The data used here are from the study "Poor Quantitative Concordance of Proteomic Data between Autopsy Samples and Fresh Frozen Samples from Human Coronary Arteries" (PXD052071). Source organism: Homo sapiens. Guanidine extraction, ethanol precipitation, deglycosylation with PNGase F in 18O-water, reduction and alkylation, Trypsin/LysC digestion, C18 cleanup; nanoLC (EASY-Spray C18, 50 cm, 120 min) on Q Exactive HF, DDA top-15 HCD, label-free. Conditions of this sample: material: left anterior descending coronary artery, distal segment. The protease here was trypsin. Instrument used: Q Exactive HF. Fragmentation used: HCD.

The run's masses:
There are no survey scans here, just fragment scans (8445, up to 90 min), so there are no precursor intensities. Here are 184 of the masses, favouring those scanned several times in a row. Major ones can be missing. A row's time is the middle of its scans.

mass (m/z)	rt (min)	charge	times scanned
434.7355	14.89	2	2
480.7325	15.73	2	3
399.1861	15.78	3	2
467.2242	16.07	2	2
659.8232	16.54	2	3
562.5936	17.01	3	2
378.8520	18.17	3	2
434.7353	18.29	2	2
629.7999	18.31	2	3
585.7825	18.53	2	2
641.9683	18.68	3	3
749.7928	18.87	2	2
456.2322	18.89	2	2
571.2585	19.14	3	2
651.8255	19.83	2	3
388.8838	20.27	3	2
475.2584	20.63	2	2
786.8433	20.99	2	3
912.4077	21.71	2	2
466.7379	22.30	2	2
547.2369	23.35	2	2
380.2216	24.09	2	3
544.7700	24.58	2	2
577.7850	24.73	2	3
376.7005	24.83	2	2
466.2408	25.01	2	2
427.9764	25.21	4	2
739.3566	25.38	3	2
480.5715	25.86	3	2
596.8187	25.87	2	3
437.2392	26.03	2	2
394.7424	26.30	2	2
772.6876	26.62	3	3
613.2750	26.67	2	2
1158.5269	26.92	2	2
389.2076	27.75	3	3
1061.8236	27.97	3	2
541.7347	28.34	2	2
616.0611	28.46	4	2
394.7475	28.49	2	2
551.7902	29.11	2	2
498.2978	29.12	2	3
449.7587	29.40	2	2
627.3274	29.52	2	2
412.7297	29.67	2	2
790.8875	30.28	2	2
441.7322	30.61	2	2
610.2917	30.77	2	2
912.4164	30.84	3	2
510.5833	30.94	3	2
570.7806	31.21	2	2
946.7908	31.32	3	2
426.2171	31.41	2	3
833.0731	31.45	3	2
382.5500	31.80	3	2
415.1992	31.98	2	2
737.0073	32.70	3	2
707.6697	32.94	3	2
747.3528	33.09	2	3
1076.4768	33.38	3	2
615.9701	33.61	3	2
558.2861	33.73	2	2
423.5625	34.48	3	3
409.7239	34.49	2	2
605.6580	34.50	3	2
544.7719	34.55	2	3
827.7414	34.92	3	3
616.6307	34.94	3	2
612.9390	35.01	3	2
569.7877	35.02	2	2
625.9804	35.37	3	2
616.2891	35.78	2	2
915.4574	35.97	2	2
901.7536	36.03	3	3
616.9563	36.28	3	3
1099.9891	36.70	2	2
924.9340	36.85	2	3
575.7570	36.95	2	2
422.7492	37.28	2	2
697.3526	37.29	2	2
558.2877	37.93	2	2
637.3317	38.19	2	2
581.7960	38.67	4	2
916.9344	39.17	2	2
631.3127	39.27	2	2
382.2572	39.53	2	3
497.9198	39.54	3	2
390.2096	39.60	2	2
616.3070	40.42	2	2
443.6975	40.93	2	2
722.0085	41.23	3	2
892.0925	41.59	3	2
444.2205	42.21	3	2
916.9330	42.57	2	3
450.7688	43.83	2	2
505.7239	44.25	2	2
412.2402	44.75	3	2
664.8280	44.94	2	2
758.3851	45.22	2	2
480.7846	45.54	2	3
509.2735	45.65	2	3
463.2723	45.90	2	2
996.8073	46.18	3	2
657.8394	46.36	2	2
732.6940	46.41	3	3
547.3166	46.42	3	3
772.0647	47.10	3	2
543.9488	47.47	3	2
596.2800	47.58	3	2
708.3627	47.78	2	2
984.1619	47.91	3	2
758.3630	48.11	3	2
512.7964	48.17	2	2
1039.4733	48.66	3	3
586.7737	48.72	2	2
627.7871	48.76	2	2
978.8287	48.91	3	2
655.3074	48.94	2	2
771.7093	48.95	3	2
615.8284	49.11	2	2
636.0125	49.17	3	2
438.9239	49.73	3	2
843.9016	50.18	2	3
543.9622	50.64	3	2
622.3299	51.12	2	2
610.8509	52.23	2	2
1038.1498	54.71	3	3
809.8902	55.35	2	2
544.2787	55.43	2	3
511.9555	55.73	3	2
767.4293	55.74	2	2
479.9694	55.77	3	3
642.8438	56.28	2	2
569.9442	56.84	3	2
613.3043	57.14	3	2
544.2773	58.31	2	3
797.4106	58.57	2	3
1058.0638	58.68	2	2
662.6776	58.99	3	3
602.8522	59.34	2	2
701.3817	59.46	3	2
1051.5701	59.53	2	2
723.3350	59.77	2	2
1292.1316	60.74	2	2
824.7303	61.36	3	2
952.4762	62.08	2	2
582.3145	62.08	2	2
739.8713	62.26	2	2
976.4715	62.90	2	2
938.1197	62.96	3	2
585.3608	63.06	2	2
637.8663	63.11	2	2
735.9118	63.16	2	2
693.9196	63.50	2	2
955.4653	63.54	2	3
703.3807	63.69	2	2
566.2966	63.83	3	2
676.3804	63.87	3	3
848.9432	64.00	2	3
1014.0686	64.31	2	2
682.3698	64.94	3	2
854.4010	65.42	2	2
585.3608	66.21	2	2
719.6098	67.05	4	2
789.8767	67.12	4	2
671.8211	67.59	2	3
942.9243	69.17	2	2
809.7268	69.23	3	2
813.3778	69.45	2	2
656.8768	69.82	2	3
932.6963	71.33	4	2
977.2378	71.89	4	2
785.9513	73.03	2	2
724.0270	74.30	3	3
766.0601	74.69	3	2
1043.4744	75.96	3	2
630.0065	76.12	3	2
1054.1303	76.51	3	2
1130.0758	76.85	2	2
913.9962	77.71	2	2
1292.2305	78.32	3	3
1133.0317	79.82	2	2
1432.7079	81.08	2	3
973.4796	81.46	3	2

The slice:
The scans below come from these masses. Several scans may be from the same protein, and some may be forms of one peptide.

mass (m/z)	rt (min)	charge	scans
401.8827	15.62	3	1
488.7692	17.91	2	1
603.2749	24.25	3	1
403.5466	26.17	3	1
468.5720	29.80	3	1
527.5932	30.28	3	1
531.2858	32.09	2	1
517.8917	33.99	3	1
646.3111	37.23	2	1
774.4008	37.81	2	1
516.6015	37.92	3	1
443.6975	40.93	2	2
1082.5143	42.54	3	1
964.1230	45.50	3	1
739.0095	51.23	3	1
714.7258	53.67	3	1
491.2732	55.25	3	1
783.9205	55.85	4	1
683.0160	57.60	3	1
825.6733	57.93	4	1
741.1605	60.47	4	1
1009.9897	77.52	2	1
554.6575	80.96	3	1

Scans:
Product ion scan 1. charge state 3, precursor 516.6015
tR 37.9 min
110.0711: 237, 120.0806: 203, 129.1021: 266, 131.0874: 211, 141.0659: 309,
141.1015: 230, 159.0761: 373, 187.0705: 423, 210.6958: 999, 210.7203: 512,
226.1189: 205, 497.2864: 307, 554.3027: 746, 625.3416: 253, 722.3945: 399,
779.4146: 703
First choice: GEIGAVGNAGPAGPAGPR
Reliability: fairly confident, 90%
Protein: Collagen alpha-2(I) chain (COL1A2, P08123)
Assignments:
159.0761 → a2
187.0705 → b2
226.1189 → AGP internal
497.2864 → y5
554.3027 → y6
625.3416 → y7
722.3945 → y8
779.4146 → y9

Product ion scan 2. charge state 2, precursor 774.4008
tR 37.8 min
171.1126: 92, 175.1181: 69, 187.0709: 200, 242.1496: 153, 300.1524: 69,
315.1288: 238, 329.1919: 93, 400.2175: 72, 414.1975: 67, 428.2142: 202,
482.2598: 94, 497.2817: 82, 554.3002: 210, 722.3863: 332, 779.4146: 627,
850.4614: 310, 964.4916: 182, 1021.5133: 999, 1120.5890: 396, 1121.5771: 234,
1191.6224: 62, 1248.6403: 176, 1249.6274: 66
Same neutral mass as scan 1, in a different charge state and at about the same time. The peaks in common include scan 1's b2, y5, y6, y8 and y9.
First choice: GEIGAVGNAGPAGPAGPR
Reliability: confident, 99%
Protein: Collagen alpha-2(I) chain (COL1A2, P08123)
Assignments:
171.1126 → IG internal
175.1181 → y1
187.0709 → b2
242.1496 → IGA internal
300.1524 → b3
329.1919 → y3
400.2175 → a5
428.2142 → b5
497.2817 → y5
554.3002 → y6
722.3863 → y8
779.4146 → y9
964.4916 → y11
1021.5133 → y12
1120.5890 → y13
1191.6224 → y14
1248.6403 → y15

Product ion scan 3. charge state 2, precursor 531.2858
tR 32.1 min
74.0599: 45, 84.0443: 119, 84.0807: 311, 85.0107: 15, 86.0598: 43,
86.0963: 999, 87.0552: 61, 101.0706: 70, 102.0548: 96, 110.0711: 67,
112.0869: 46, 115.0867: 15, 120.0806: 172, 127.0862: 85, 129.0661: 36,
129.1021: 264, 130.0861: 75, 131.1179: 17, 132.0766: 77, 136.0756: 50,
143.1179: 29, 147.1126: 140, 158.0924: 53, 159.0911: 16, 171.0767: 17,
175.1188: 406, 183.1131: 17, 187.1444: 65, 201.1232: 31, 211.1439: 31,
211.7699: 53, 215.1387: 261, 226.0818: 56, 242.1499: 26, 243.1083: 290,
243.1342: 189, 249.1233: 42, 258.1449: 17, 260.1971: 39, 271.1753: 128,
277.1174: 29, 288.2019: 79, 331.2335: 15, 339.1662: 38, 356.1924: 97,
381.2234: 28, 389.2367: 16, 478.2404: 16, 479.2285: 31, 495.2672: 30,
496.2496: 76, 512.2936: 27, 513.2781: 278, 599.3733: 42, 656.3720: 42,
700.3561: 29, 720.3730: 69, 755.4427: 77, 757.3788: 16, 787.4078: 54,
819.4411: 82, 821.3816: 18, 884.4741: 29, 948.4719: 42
First choice: LEVNM(ox)QALK
Reliability: confident, 99%
Protein: Myosin-11 (MYH11, P35749)
Assignments:
84.0443 → imm E-H2O
84.0807 → imm K-NH3
86.0963 → imm L/I
87.0552 → imm N
101.0706 → imm Q
102.0548 → imm E
129.1021 → y1-H2O
130.0861 → y1-NH3
147.1126 → y1
215.1387 → a2
243.1342 → b2
260.1971 → y2
331.2335 → y3
656.3720 → y6-CH4SO
720.3730 → y6
755.4427 → y7-CH4SO
819.4411 → y7
948.4719 → y8

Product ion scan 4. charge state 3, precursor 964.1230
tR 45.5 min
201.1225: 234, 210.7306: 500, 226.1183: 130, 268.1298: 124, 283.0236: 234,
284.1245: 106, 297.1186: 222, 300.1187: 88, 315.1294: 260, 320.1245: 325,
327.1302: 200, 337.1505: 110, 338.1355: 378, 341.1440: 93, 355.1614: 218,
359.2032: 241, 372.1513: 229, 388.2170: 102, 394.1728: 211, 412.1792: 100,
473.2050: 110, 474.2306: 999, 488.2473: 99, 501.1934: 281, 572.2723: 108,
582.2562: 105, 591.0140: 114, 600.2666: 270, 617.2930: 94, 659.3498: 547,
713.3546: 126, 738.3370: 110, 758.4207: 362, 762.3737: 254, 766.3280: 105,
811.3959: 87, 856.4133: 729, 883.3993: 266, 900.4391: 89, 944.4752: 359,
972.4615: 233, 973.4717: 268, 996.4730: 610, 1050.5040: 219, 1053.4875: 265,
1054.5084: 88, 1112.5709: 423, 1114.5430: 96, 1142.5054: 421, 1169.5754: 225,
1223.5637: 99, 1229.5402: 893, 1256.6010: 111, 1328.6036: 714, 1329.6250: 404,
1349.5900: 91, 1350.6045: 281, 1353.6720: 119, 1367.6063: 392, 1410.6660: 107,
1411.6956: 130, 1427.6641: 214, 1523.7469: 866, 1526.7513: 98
First choice: GEQGPP(ox)GP(ox)P(ox)GFQGLP(ox)GPSGPAGEVGKP(ox)GER
Reliability: doubtful, 20%
Alternatives: GEQGP(ox)P(ox)GPP(ox)GFQGLP(ox)GPSGPAGEVGKP(ox)GER [doubtful, 15%]
Protein: Collagen alpha-2(I) chain (COL1A2, P08123), if the peptide is right
Assignments for the leading candidate:
226.1183 → GPA internal
268.1298 → GPP(ox) internal
284.1245 → P(ox)GP(ox) internal
297.1186 → b3-H2O
300.1187 → P(ox)GE internal
315.1294 → b3
341.1440 → GP(ox)P(ox)G internal
355.1614 → P(ox)GPS internal
372.1513 → b4
412.1792 → EQGP internal
474.2306 → y4
582.2562 → b6
659.3498 → y6
758.4207 → y7
762.3737 → y16²⁺
944.4752 → y9
1112.5709 → y11
1169.5754 → y12
1256.6010 → y13
1349.5900 → b14-H2O
1350.6045 → b14-NH3
1353.6720 → y14
1367.6063 → b14
1523.7469 → y16

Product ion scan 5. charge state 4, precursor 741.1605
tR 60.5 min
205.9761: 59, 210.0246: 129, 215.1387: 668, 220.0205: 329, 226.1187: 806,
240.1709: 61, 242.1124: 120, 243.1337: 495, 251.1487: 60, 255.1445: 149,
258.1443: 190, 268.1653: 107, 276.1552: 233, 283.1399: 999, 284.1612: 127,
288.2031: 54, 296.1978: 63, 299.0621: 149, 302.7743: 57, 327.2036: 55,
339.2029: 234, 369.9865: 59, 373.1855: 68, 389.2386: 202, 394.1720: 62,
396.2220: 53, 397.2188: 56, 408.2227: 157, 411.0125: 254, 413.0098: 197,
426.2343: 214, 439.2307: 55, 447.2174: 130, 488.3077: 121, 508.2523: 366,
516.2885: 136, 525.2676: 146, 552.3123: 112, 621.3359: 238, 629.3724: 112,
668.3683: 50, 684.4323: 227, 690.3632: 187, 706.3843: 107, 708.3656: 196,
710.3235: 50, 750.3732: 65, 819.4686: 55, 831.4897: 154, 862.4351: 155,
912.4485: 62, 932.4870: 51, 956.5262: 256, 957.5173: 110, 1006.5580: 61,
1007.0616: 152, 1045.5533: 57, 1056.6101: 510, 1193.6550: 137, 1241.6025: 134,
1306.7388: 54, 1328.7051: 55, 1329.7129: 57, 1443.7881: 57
First choice: LEPGQPQLSPGISTIHLHPQFPVVIEK
Reliability: confident, 99%
Protein: Latent-transforming growth factor beta-binding protein 1 (LTBP1, Q14766)
Assignments:
215.1387 → a2
242.1124 → SPG internal
243.1337 → b2
258.1443 → y2-H2O
268.1653 → PGI internal
276.1552 → y2
283.1399 → PGQ internal
296.1978 → PVV internal
339.2029 → PQL internal
373.1855 → PQF internal
389.2386 → y3
426.2343 → PQLS internal
439.2307 → STIH internal
488.3077 → y4
508.2523 → PGQPQ internal
525.2676 → b5
621.3359 → PGQPQL internal
668.3683 → b19³⁺
684.4323 → y6
750.3732 → b7
831.4897 → y7
932.4870 → b9-H2O
1006.5580 → y18²⁺
1056.6101 → y9
1193.6550 → y10
1306.7388 → y11
1443.7881 → y12

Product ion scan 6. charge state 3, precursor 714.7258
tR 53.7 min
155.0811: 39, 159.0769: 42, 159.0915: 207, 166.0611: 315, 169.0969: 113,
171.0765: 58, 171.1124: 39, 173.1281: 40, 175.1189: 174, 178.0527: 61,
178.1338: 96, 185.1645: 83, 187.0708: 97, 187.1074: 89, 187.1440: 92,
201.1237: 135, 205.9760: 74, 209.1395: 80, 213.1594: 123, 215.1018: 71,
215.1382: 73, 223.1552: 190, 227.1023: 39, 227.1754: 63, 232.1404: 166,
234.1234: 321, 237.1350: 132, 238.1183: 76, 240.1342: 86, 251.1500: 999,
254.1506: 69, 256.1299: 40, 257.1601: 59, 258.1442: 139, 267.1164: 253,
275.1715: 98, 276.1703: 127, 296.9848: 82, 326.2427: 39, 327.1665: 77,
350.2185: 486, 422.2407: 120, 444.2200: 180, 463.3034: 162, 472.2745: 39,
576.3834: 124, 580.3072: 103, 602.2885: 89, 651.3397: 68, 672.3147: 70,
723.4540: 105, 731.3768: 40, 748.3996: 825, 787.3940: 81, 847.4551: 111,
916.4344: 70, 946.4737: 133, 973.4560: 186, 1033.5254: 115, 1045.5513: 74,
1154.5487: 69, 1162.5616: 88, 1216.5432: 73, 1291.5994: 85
First choice: LHVLLFKEEGEVPASAFQK
Reliability: confident, 99%
Protein: Caveolae-associated protein 3 (CAVIN3, Q969G5)
Assignments:
159.0769 → AS internal
169.0969 → PA internal
185.1645 → VL-CO internal
187.0708 → EG internal
209.1395 → HV-CO internal
213.1594 → VL internal
223.1552 → a2
227.1754 → LL internal
237.1350 → HV internal
238.1183 → PAS-H2O internal
251.1500 → b2
256.1299 → PAS internal
257.1601 → y2-H2O
258.1442 → y2-NH3
275.1715 → y2
276.1703 → FK internal
326.2427 → VLL internal
327.1665 → PASA internal
350.2185 → b3
422.2407 → y3
463.3034 → b4
576.3834 → b5
580.3072 → y5
602.2885 → PASAFQ internal
651.3397 → y6
723.4540 → b6
731.3768 → y7-NH3
748.3996 → y7
847.4551 → y8
1033.5254 → y10
1162.5616 → y11
1291.5994 → y12

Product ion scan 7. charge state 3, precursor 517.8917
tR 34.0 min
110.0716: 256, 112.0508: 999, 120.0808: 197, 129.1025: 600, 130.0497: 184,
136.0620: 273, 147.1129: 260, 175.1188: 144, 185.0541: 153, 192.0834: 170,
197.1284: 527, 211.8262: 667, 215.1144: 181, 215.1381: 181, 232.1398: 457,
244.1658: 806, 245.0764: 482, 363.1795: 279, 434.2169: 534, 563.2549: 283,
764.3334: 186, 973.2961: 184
First choice: ELDEATESNEAMGR
Reliability: fairly confident, 90%
Protein: Myosin-11 (MYH11, P35749)
Assignments:
175.1188 → y1
215.1144 → y2-NH3
215.1381 → a2
232.1398 → y2
363.1795 → y3
434.2169 → y4
563.2549 → y5
764.3334 → y7

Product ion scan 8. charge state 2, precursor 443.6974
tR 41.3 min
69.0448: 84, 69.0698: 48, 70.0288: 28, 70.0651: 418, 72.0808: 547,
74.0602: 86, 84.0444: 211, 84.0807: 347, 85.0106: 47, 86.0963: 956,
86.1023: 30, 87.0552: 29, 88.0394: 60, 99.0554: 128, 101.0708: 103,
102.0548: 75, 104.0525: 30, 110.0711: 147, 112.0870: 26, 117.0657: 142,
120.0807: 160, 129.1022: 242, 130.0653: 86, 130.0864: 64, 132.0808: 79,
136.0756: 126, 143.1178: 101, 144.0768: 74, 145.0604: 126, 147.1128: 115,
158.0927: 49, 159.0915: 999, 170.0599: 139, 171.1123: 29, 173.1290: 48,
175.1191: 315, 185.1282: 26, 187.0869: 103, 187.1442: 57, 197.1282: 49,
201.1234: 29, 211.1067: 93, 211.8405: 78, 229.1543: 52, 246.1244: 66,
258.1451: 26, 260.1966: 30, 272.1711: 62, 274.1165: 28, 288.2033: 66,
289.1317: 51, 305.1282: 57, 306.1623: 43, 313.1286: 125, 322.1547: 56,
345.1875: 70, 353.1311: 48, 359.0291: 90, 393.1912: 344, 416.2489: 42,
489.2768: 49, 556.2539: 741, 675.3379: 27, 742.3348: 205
First choice: GSWYSMR
Reliability: confident, 99%
Protein: Fibrinogen beta chain (FGB, P02675)
Assignments:
104.0525 → imm M
112.0870 → imm R-NH3
117.0657 → a2
136.0756 → imm Y
145.0604 → b2
158.0927 → y1-NH3
159.0915 → imm W
175.1191 → y1
289.1317 → y2-NH3
306.1623 → y2
313.1286 → b3-H2O
393.1912 → y3
556.2539 → y4
742.3348 → y5

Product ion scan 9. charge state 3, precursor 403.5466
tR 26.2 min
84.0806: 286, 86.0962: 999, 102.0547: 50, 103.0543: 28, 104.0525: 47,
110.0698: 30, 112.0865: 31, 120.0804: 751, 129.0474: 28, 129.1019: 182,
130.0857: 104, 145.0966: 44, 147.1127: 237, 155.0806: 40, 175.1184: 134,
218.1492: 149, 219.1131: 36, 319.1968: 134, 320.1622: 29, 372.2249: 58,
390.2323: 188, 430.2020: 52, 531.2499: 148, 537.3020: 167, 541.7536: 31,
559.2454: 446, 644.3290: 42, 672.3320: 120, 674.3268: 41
First choice: ASRDEIFATAK
Reliability: confident, 99%
Protein: Myosin-11 (MYH11, P35749)
Assignments:
84.0806 → imm K-NH3
86.0962 → imm L/I
102.0547 → imm E
112.0865 → imm R-NH3
120.0804 → imm F
129.1019 → y1-H2O
130.0857 → y1-NH3
147.1127 → y1
218.1492 → y2
219.1131 → FA internal
319.1968 → y3
320.1622 → FAT internal
372.2249 → y4-H2O
390.2323 → y4
430.2020 → b4
531.2499 → a5
537.3020 → y5
559.2454 → b5
672.3320 → b6

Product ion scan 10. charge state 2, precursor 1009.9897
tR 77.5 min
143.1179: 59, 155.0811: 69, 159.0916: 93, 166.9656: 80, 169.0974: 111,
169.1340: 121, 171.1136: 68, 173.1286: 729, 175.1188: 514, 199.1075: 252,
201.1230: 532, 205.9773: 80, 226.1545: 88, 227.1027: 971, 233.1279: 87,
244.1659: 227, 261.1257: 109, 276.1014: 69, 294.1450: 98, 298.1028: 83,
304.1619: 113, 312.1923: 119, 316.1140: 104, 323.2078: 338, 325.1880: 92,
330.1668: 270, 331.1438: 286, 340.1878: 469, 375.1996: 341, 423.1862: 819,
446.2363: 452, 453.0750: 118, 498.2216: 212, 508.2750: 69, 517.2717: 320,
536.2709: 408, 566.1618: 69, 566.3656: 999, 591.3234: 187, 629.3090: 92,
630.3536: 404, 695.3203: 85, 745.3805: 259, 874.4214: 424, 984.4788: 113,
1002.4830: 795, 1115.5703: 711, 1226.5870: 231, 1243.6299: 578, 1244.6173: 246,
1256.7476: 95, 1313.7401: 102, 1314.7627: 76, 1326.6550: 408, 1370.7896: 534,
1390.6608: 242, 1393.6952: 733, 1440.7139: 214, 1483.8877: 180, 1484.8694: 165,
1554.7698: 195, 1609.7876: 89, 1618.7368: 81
First choice: SLEADLM(ox)QLQEDLAAAER
Reliability: confident, 99%
Protein: Myosin-11 (MYH11, P35749)
Assignments:
173.1286 → a2
175.1188 → y1
201.1230 → b2
261.1257 → LM(ox) internal
276.1014 → M(ox)Q internal
298.1028 → EAD-H2O internal
304.1619 → y2
316.1140 → EAD internal
330.1668 → b3
375.1996 → y3
446.2363 → y4
498.2216 → b5-H2O
517.2717 → y5
629.3090 → b6
630.3536 → y6
745.3805 → y7
874.4214 → y8
984.4788 → y9-H2O
1002.4830 → y9
1115.5703 → y10
1226.5870 → y11-NH3
1243.6299 → y11
1326.6550 → y12-CH4SO
1390.6608 → y12
1554.7698 → y14-CH4SO

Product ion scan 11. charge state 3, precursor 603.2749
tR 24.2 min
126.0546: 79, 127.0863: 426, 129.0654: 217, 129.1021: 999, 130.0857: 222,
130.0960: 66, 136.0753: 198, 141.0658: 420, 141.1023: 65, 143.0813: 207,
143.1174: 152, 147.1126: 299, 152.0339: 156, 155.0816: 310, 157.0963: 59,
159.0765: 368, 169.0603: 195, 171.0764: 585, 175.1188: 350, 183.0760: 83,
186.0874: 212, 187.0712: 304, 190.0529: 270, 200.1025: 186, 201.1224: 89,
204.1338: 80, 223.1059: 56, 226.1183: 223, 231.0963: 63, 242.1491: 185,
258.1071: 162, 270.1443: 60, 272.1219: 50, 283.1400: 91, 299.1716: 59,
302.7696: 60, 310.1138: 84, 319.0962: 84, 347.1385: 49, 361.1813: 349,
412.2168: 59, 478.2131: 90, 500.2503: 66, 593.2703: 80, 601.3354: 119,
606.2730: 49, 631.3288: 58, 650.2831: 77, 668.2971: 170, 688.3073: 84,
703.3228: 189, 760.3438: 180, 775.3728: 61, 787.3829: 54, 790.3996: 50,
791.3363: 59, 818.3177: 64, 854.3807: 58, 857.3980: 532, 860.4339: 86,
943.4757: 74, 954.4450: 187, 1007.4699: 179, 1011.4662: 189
First choice: GEP(ox)GSAGPQGPPGPSGEEGK
Reliability: doubtful, 35%
Protein: Collagen alpha-2(I) chain (COL1A2, P08123), if the peptide is right
Assignments:
129.1021 → y1-H2O
130.0857 → y1-NH3
147.1126 → y1
159.0765 → a2
169.0603 → b2-H2O
187.0712 → b2
204.1338 → y2
226.1183 → AGP internal
258.1071 → P(ox)GS internal
272.1219 → a3
283.1400 → GPQ internal
606.2730 → y6
703.3228 → y7
760.3438 → y8
857.3980 → y9
954.4450 → y10
1011.4662 → y11

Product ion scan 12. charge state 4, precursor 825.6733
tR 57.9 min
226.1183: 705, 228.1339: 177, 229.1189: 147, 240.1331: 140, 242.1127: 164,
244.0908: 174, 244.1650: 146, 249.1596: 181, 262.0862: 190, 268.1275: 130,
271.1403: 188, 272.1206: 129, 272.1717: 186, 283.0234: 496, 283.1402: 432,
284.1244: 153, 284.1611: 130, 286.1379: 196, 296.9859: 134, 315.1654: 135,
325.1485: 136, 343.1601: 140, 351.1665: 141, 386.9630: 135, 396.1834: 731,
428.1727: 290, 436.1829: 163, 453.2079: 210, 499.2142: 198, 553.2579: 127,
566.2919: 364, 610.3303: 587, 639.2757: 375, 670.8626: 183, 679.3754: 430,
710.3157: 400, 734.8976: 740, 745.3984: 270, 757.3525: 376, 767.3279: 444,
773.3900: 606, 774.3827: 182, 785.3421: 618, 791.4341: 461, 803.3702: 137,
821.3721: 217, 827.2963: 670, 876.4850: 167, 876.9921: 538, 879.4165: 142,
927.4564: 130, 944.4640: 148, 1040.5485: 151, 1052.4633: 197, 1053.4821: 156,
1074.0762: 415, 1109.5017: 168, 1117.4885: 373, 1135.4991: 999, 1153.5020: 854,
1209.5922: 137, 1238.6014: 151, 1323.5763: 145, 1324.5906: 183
First choice: GPSGEAGTAGPP(ox)GTP(ox)GPQGLLGAP(ox)GILGLP(ox)GSRGER
Reliability: doubtful, 35%
Protein: Collagen alpha-2(I) chain (COL1A2, P08123), if the peptide is right
Assignments:
226.1183 → PQ internal
242.1127 → b3
268.1275 → GPP(ox) internal
272.1206 → P(ox)GT internal
283.1402 → GPQ internal
284.1611 → P(ox)GI internal
325.1485 → GPP(ox)G internal
396.1834 → P(ox)GPQ internal
428.1727 → b5
453.2079 → P(ox)GPQG internal
499.2142 → b6
566.2919 → P(ox)GPQGL internal
639.2757 → b8-H2O
670.8626 → y13²⁺
710.3157 → b9-H2O
734.8976 → y15²⁺
757.3525 → y7-NH3
767.3279 → b10-H2O
774.3827 → y7
785.3421 → b10
791.4341 → y16²⁺
876.4850 → y18²⁺
927.4564 → y9-NH3
1040.5485 → y10-NH3
1052.4633 → b13
1074.0762 → y22²⁺
1135.4991 → b14-H2O
1153.5020 → b14
1323.5763 → b16
1324.5906 → b16 13C

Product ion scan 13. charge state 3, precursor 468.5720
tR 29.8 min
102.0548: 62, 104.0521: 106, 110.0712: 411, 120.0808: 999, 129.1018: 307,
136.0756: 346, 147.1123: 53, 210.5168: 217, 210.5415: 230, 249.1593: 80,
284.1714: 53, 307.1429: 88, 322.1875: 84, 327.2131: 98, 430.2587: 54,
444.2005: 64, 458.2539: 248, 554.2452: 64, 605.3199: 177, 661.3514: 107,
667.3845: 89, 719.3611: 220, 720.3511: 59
First choice: RLGMFNIQHC(cam)K
Reliability: confident, 99%
Protein: Alpha-1-antitrypsin (SERPINA1, P01009)
Assignments:
104.0521 → imm M
110.0712 → imm H
120.0808 → imm F
129.1018 → y1-H2O
147.1123 → y1
307.1429 → y2
327.2131 → b3
430.2587 → a4
444.2005 → y3
458.2539 → b4
554.2452 → y4-H2O
605.3199 → b5
719.3611 → b6

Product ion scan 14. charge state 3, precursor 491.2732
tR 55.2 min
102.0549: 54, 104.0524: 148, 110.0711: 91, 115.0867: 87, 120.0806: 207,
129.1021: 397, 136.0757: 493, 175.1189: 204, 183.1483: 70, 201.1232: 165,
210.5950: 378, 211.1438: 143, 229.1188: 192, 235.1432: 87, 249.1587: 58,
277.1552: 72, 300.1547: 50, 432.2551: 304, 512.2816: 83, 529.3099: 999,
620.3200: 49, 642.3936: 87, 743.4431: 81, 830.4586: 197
First choice: VEAAQN(deam)LTLPGSLR as its M+2 isotope
Reliability: leaning, 75%
Alternatives: VEAAQ(deam)NLTLPGSLR as its M+2 isotope [doubtful, 15%]
Protein: Tenascin (TNC, P24821)
Assignments for the leading candidate:
102.0549 → imm E
175.1189 → y1
183.1483 → LP-CO internal
201.1232 → a2
211.1438 → LP internal
229.1188 → b2
300.1547 → b3
432.2551 → y4
512.2816 → y5-NH3
529.3099 → y5
642.3936 → y6
743.4431 → y7

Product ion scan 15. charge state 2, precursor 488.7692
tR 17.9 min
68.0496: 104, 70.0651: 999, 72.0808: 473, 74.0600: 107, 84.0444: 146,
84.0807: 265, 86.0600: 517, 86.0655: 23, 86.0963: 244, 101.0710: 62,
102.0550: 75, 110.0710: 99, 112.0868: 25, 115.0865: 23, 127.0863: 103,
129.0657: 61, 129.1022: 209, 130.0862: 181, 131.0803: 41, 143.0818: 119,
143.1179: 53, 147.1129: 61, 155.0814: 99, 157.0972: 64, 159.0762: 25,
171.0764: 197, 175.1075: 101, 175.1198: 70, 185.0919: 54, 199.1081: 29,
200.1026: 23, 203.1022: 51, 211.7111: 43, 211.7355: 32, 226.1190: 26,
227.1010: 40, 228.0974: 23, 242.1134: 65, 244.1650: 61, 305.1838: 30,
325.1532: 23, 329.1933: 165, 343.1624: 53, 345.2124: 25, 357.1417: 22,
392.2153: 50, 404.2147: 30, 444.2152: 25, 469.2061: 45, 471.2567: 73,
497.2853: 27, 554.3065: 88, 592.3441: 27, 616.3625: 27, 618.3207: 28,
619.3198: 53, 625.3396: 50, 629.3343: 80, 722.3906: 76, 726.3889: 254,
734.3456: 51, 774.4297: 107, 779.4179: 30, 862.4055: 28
First choice: TTSAGTITPK
Reliability: confident, 99%
Protein: Target of Nesh-SH3 (ABI3BP, Q7Z7G0)
Assignments:
70.0651 → imm P
74.0600 → a1
84.0807 → imm K-NH3
86.0963 → imm L/I
129.1022 → y1-H2O
130.0862 → y1-NH3
147.1129 → y1
175.1075 → a2
185.0919 → b2-H2O
203.1022 → b2
244.1650 → y2
343.1624 → b4-H2O
345.2124 → y3
616.3625 → y6
774.4297 → y8

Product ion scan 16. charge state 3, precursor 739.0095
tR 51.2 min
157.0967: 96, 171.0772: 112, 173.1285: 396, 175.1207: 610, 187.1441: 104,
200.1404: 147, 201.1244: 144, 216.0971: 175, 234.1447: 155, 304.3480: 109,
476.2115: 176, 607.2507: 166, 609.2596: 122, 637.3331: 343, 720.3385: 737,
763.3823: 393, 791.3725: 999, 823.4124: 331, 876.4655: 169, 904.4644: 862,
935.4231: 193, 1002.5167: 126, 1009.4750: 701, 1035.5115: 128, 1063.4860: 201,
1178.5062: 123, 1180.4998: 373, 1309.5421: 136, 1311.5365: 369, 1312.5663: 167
First choice: YRGTAGNALMDGASQLMGEN(deam)R as its M+2 isotope
Reliability: leaning, 70%
Protein: Fibrinogen beta chain (FGB, P02675), if the peptide is right
Assignments:
175.1207 → y1
216.0971 → SQ internal
476.2115 → y4
607.2507 → y5
720.3385 → b7
763.3823 → a8
791.3725 → b8
876.4655 → a9
904.4644 → b9
935.4231 → y8
1035.5115 → b10
1063.4860 → y10
1178.5062 → y11
1309.5421 → y12

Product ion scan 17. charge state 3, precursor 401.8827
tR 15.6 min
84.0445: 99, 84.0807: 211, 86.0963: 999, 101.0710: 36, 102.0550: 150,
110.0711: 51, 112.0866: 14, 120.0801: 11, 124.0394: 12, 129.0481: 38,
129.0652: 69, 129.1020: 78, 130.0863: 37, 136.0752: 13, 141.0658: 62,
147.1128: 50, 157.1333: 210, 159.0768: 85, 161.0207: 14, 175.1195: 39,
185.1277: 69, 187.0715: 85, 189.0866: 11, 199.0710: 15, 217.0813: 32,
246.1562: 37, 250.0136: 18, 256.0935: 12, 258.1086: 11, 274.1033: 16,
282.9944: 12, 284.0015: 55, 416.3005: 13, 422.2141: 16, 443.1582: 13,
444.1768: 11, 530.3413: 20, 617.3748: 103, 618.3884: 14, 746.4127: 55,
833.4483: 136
First choice: LAGESESNLRK
Reliability: confident, 99%
Protein: Transitional endoplasmic reticulum ATPase (VCP, P55072)
Assignments:
84.0445 → imm E-H2O
84.0807 → imm K-NH3
86.0963 → imm L/I
101.0710 → AG-CO internal
102.0550 → imm E
112.0866 → imm R-NH3
129.0652 → AG internal
129.1020 → y1-H2O
130.0863 → y1-NH3
147.1128 → y1
157.1333 → a2
159.0768 → GE-CO internal
185.1277 → b2
187.0715 → GE internal
189.0866 → ES-CO internal
199.0710 → ES-H2O internal
217.0813 → ES internal
256.0935 → GES-H2O internal
258.1086 → AGE internal
274.1033 → GES internal
416.3005 → y3
530.3413 → y4
617.3748 → y5
746.4127 → y6
833.4483 → y7

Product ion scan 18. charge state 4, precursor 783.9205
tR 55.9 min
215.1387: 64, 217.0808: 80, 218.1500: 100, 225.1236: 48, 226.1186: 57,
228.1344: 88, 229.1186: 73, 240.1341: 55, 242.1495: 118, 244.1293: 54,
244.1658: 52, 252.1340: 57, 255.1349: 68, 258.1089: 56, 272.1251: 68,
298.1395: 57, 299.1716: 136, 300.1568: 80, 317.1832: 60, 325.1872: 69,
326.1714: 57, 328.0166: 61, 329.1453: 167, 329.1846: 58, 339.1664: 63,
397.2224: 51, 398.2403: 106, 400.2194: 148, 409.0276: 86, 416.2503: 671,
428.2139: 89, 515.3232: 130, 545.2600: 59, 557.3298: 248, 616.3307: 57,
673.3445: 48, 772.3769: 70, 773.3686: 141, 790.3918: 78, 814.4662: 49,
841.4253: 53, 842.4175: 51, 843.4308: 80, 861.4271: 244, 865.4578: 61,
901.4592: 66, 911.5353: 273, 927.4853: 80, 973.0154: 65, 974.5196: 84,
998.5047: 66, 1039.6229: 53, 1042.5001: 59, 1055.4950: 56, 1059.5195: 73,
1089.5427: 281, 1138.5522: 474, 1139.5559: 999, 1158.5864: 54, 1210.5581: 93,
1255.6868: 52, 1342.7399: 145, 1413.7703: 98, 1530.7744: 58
First choice: STKPTTSSALDVSETTLASSEKPWIVPTAK
Reliability: fairly confident, 90%
Protein: Target of Nesh-SH3 (ABI3BP, Q7Z7G0)
Assignments:
215.1387 → TL internal
217.0808 → SE internal
218.1500 → y2
229.1186 → LD internal
299.1716 → b3-H2O
300.1568 → b3-NH3
317.1832 → b3
397.2224 → PWI internal
398.2403 → y4-H2O
416.2503 → y4
515.3232 → y5
545.2600 → PTTSSA internal
616.3307 → b6
772.3769 → b8-H2O
773.3686 → b8-NH3
790.3918 → b8
843.4308 → b9-H2O
861.4271 → b9
911.5353 → y8
973.0154 → y18²⁺
974.5196 → b10
1039.6229 → y9
1089.5427 → b11
1255.6868 → y11
1342.7399 → y12
1413.7703 → y13

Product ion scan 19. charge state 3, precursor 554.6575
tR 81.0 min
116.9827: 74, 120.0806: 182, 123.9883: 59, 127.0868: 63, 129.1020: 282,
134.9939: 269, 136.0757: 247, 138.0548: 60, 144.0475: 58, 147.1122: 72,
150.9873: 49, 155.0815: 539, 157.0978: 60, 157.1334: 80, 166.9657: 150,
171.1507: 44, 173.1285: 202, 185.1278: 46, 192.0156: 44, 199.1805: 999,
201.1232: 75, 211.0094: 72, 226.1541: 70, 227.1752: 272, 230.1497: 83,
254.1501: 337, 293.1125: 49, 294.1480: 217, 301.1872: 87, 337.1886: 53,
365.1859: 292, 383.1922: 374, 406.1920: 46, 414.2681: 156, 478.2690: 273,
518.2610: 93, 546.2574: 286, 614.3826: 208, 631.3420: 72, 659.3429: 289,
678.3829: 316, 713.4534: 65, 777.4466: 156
First choice: LIPGVEYLVSIIAM(ox)K
Reliability: confident, 99%
Protein: Tenascin (TNC, P24821)
Assignments:
129.1020 → y1-H2O
136.0757 → imm Y
147.1122 → y1
199.1805 → a2
227.1752 → b2
230.1497 → y2-CH4SO
254.1501 → PGV internal
294.1480 → y2
301.1872 → y3-CH4SO
365.1859 → y3
383.1922 → PGVE internal
414.2681 → y4-CH4SO
478.2690 → y4
546.2574 → PGVEY internal
614.3826 → y6-CH4SO
659.3429 → PGVEYL internal
678.3829 → y6
713.4534 → y7-CH4SO
777.4466 → y7

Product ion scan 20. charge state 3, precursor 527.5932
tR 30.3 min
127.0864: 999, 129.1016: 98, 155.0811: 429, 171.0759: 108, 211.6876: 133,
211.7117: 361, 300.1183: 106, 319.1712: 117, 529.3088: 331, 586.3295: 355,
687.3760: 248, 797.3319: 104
First choice: GPP(ox)GESGAAGPTGPIGSR
Reliability: doubtful, 35%
Protein: Collagen alpha-2(I) chain (COL1A2, P08123), if the peptide is right
Assignments:
127.0864 → a2
155.0811 → b2
171.0759 → P(ox)G internal
300.1183 → P(ox)GE internal
319.1712 → y3
529.3088 → y5
586.3295 → y6
687.3760 → y7

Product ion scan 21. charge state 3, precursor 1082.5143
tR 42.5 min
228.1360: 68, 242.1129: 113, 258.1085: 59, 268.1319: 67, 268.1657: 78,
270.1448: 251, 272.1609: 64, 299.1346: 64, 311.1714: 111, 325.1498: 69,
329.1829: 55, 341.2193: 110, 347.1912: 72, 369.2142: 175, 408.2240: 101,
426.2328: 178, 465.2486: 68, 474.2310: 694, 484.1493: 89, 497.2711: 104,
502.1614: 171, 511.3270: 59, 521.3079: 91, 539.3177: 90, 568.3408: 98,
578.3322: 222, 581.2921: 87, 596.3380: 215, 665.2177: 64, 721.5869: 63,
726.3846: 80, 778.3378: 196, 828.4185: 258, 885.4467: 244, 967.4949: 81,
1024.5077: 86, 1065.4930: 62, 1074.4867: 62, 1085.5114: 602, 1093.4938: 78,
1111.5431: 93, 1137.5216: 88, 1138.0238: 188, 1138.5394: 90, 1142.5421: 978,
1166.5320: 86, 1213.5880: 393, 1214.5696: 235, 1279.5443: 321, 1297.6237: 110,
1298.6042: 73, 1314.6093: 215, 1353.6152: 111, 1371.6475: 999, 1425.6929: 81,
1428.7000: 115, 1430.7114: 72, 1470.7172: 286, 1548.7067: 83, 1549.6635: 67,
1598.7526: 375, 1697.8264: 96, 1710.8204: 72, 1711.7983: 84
First choice: no peptide assigned

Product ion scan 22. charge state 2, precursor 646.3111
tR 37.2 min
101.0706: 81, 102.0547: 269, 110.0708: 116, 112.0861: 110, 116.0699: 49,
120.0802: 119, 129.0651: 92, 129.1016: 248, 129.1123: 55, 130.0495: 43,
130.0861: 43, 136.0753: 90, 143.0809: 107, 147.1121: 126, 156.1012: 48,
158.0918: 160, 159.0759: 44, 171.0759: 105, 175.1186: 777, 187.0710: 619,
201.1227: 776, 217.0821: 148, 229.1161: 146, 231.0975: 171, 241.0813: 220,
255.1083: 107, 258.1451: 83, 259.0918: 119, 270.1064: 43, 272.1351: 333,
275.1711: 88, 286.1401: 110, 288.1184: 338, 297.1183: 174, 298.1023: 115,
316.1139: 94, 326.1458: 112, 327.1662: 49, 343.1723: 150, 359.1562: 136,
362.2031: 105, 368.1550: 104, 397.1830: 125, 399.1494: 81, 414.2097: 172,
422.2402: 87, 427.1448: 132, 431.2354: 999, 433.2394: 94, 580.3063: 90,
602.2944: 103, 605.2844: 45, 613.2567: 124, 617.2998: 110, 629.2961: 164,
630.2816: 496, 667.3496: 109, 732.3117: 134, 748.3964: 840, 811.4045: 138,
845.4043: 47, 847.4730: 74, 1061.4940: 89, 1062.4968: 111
Against scan 6, the neutral mass is about 850.55 Da lighter. Shared peaks include scan 6's y2, y3, y5, y7 and y8.
First choice: EEGEVPASAFQK
Reliability: confident, 99%
Protein: Caveolae-associated protein 3 (CAVIN3, Q969G5)
Assignments:
101.0706 → imm Q
102.0547 → a1
120.0802 → imm F
129.1016 → y1-H2O
130.0861 → y1-NH3
147.1121 → y1
231.0975 → a2
241.0813 → b2-H2O
258.1451 → y2-NH3
259.0918 → b2
275.1711 → y2
286.1401 → GEV internal
288.1184 → a3
298.1023 → b3-H2O
316.1139 → b3
327.1662 → PASA internal
422.2402 → y3
427.1448 → b4-H2O
580.3063 → y5
602.2944 → PASAFQ internal
748.3964 → y7
847.4730 → y8

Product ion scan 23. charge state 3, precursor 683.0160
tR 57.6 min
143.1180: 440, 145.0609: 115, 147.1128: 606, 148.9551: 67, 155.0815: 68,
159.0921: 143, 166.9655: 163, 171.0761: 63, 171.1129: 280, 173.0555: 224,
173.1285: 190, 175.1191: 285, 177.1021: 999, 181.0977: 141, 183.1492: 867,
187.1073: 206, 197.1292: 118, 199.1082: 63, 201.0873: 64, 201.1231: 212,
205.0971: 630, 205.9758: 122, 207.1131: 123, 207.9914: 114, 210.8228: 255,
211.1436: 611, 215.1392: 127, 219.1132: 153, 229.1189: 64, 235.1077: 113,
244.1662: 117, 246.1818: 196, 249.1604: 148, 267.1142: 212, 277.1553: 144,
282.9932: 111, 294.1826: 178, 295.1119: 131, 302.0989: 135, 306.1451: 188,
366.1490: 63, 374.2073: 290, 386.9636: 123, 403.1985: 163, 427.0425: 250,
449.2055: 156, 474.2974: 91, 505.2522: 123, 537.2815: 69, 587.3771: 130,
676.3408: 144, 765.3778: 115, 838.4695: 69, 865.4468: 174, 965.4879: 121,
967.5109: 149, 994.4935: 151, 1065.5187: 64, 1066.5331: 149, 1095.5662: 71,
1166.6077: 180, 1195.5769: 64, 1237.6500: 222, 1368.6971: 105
First choice: GFTPLYMAAQENHLEVVK
Reliability: confident, 99%
Protein: Ankyrin-1 (ANK1, P16157) (or a close relative)
Assignments:
147.1128 → y1
173.1285 → y3²⁺
177.1021 → a2
205.0971 → b2
246.1818 → y2
306.1451 → b3
366.1490 → YMA internal
374.2073 → PLY internal
403.1985 → b4
474.2974 → y4
587.3771 → y5
676.3408 → y12-NH3²⁺
838.4695 → y7
967.5109 → y8
1095.5662 → y9
1166.6077 → y10
1237.6500 → y11
1368.6971 → y12

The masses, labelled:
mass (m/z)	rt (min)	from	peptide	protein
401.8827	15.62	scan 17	LAGESESNLRK	VCP
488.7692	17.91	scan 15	TTSAGTITPK	ABI3BP
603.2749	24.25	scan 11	GEP(ox)GSAGPQGPPGPSGEEGK (only a guess)	COL1A2, if the peptide is right
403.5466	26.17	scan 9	ASRDEIFATAK	MYH11
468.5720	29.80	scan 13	RLGMFNIQHC(cam)K	SERPINA1
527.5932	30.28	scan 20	GPP(ox)GESGAAGPTGPIGSR (only a guess)	COL1A2, if the peptide is right
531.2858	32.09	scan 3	LEVNM(ox)QALK	MYH11
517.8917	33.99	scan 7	ELDEATESNEAMGR	MYH11
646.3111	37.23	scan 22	EEGEVPASAFQK	CAVIN3
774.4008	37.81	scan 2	GEIGAVGNAGPAGPAGPR	COL1A2
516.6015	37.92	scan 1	GEIGAVGNAGPAGPAGPR	COL1A2
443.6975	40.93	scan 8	GSWYSMR	FGB
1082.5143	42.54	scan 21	no label	-
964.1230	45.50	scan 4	GEQGPP(ox)GP(ox)P(ox)GFQGLP(ox)GPSGPAGEVGKP(ox)GER (only a guess)	COL1A2, if the peptide is right
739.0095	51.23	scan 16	YRGTAGNALMDGASQLMGEN(deam)R as its M+2 isotope (uncertain)	FGB, if the peptide is right
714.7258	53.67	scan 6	LHVLLFKEEGEVPASAFQK	CAVIN3
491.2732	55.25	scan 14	VEAAQN(deam)LTLPGSLR as its M+2 isotope (uncertain)	TNC
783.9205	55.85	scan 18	STKPTTSSALDVSETTLASSEKPWIVPTAK	ABI3BP
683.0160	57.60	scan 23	GFTPLYMAAQENHLEVVK	ANK1 (or a close relative)
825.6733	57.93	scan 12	GPSGEAGTAGPP(ox)GTP(ox)GPQGLLGAP(ox)GILGLP(ox)GSRGER (only a guess)	COL1A2, if the peptide is right
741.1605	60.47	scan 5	LEPGQPQLSPGISTIHLHPQFPVVIEK	LTBP1
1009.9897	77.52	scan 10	SLEADLM(ox)QLQEDLAAAER	MYH11
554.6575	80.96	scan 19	LIPGVEYLVSIIAM(ox)K	TNC

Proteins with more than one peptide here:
- Scans 3, 7, 9 and 10: 4 peptides of Myosin-11 (MYH11, P35749). These scans cover residues 1565-1573, 1666-1676, 1684-1701 and 1906-1919 of its 1972 residues.
- Scans 6 and 22: 2 peptides of Caveolae-associated protein 3 (CAVIN3, Q969G5). These scans cover residues 122-140 of its 261 residues.
- Scans 14 and 19: 2 peptides of Tenascin (TNC, P24821). These scans cover residues 1387-1400 and 1769-1783 of its 2201 residues.
- Scans 15 and 18: 2 peptides of Target of Nesh-SH3 (ABI3BP, Q7Z7G0). These scans cover residues 338-367 and 479-488 of its 1068 residues.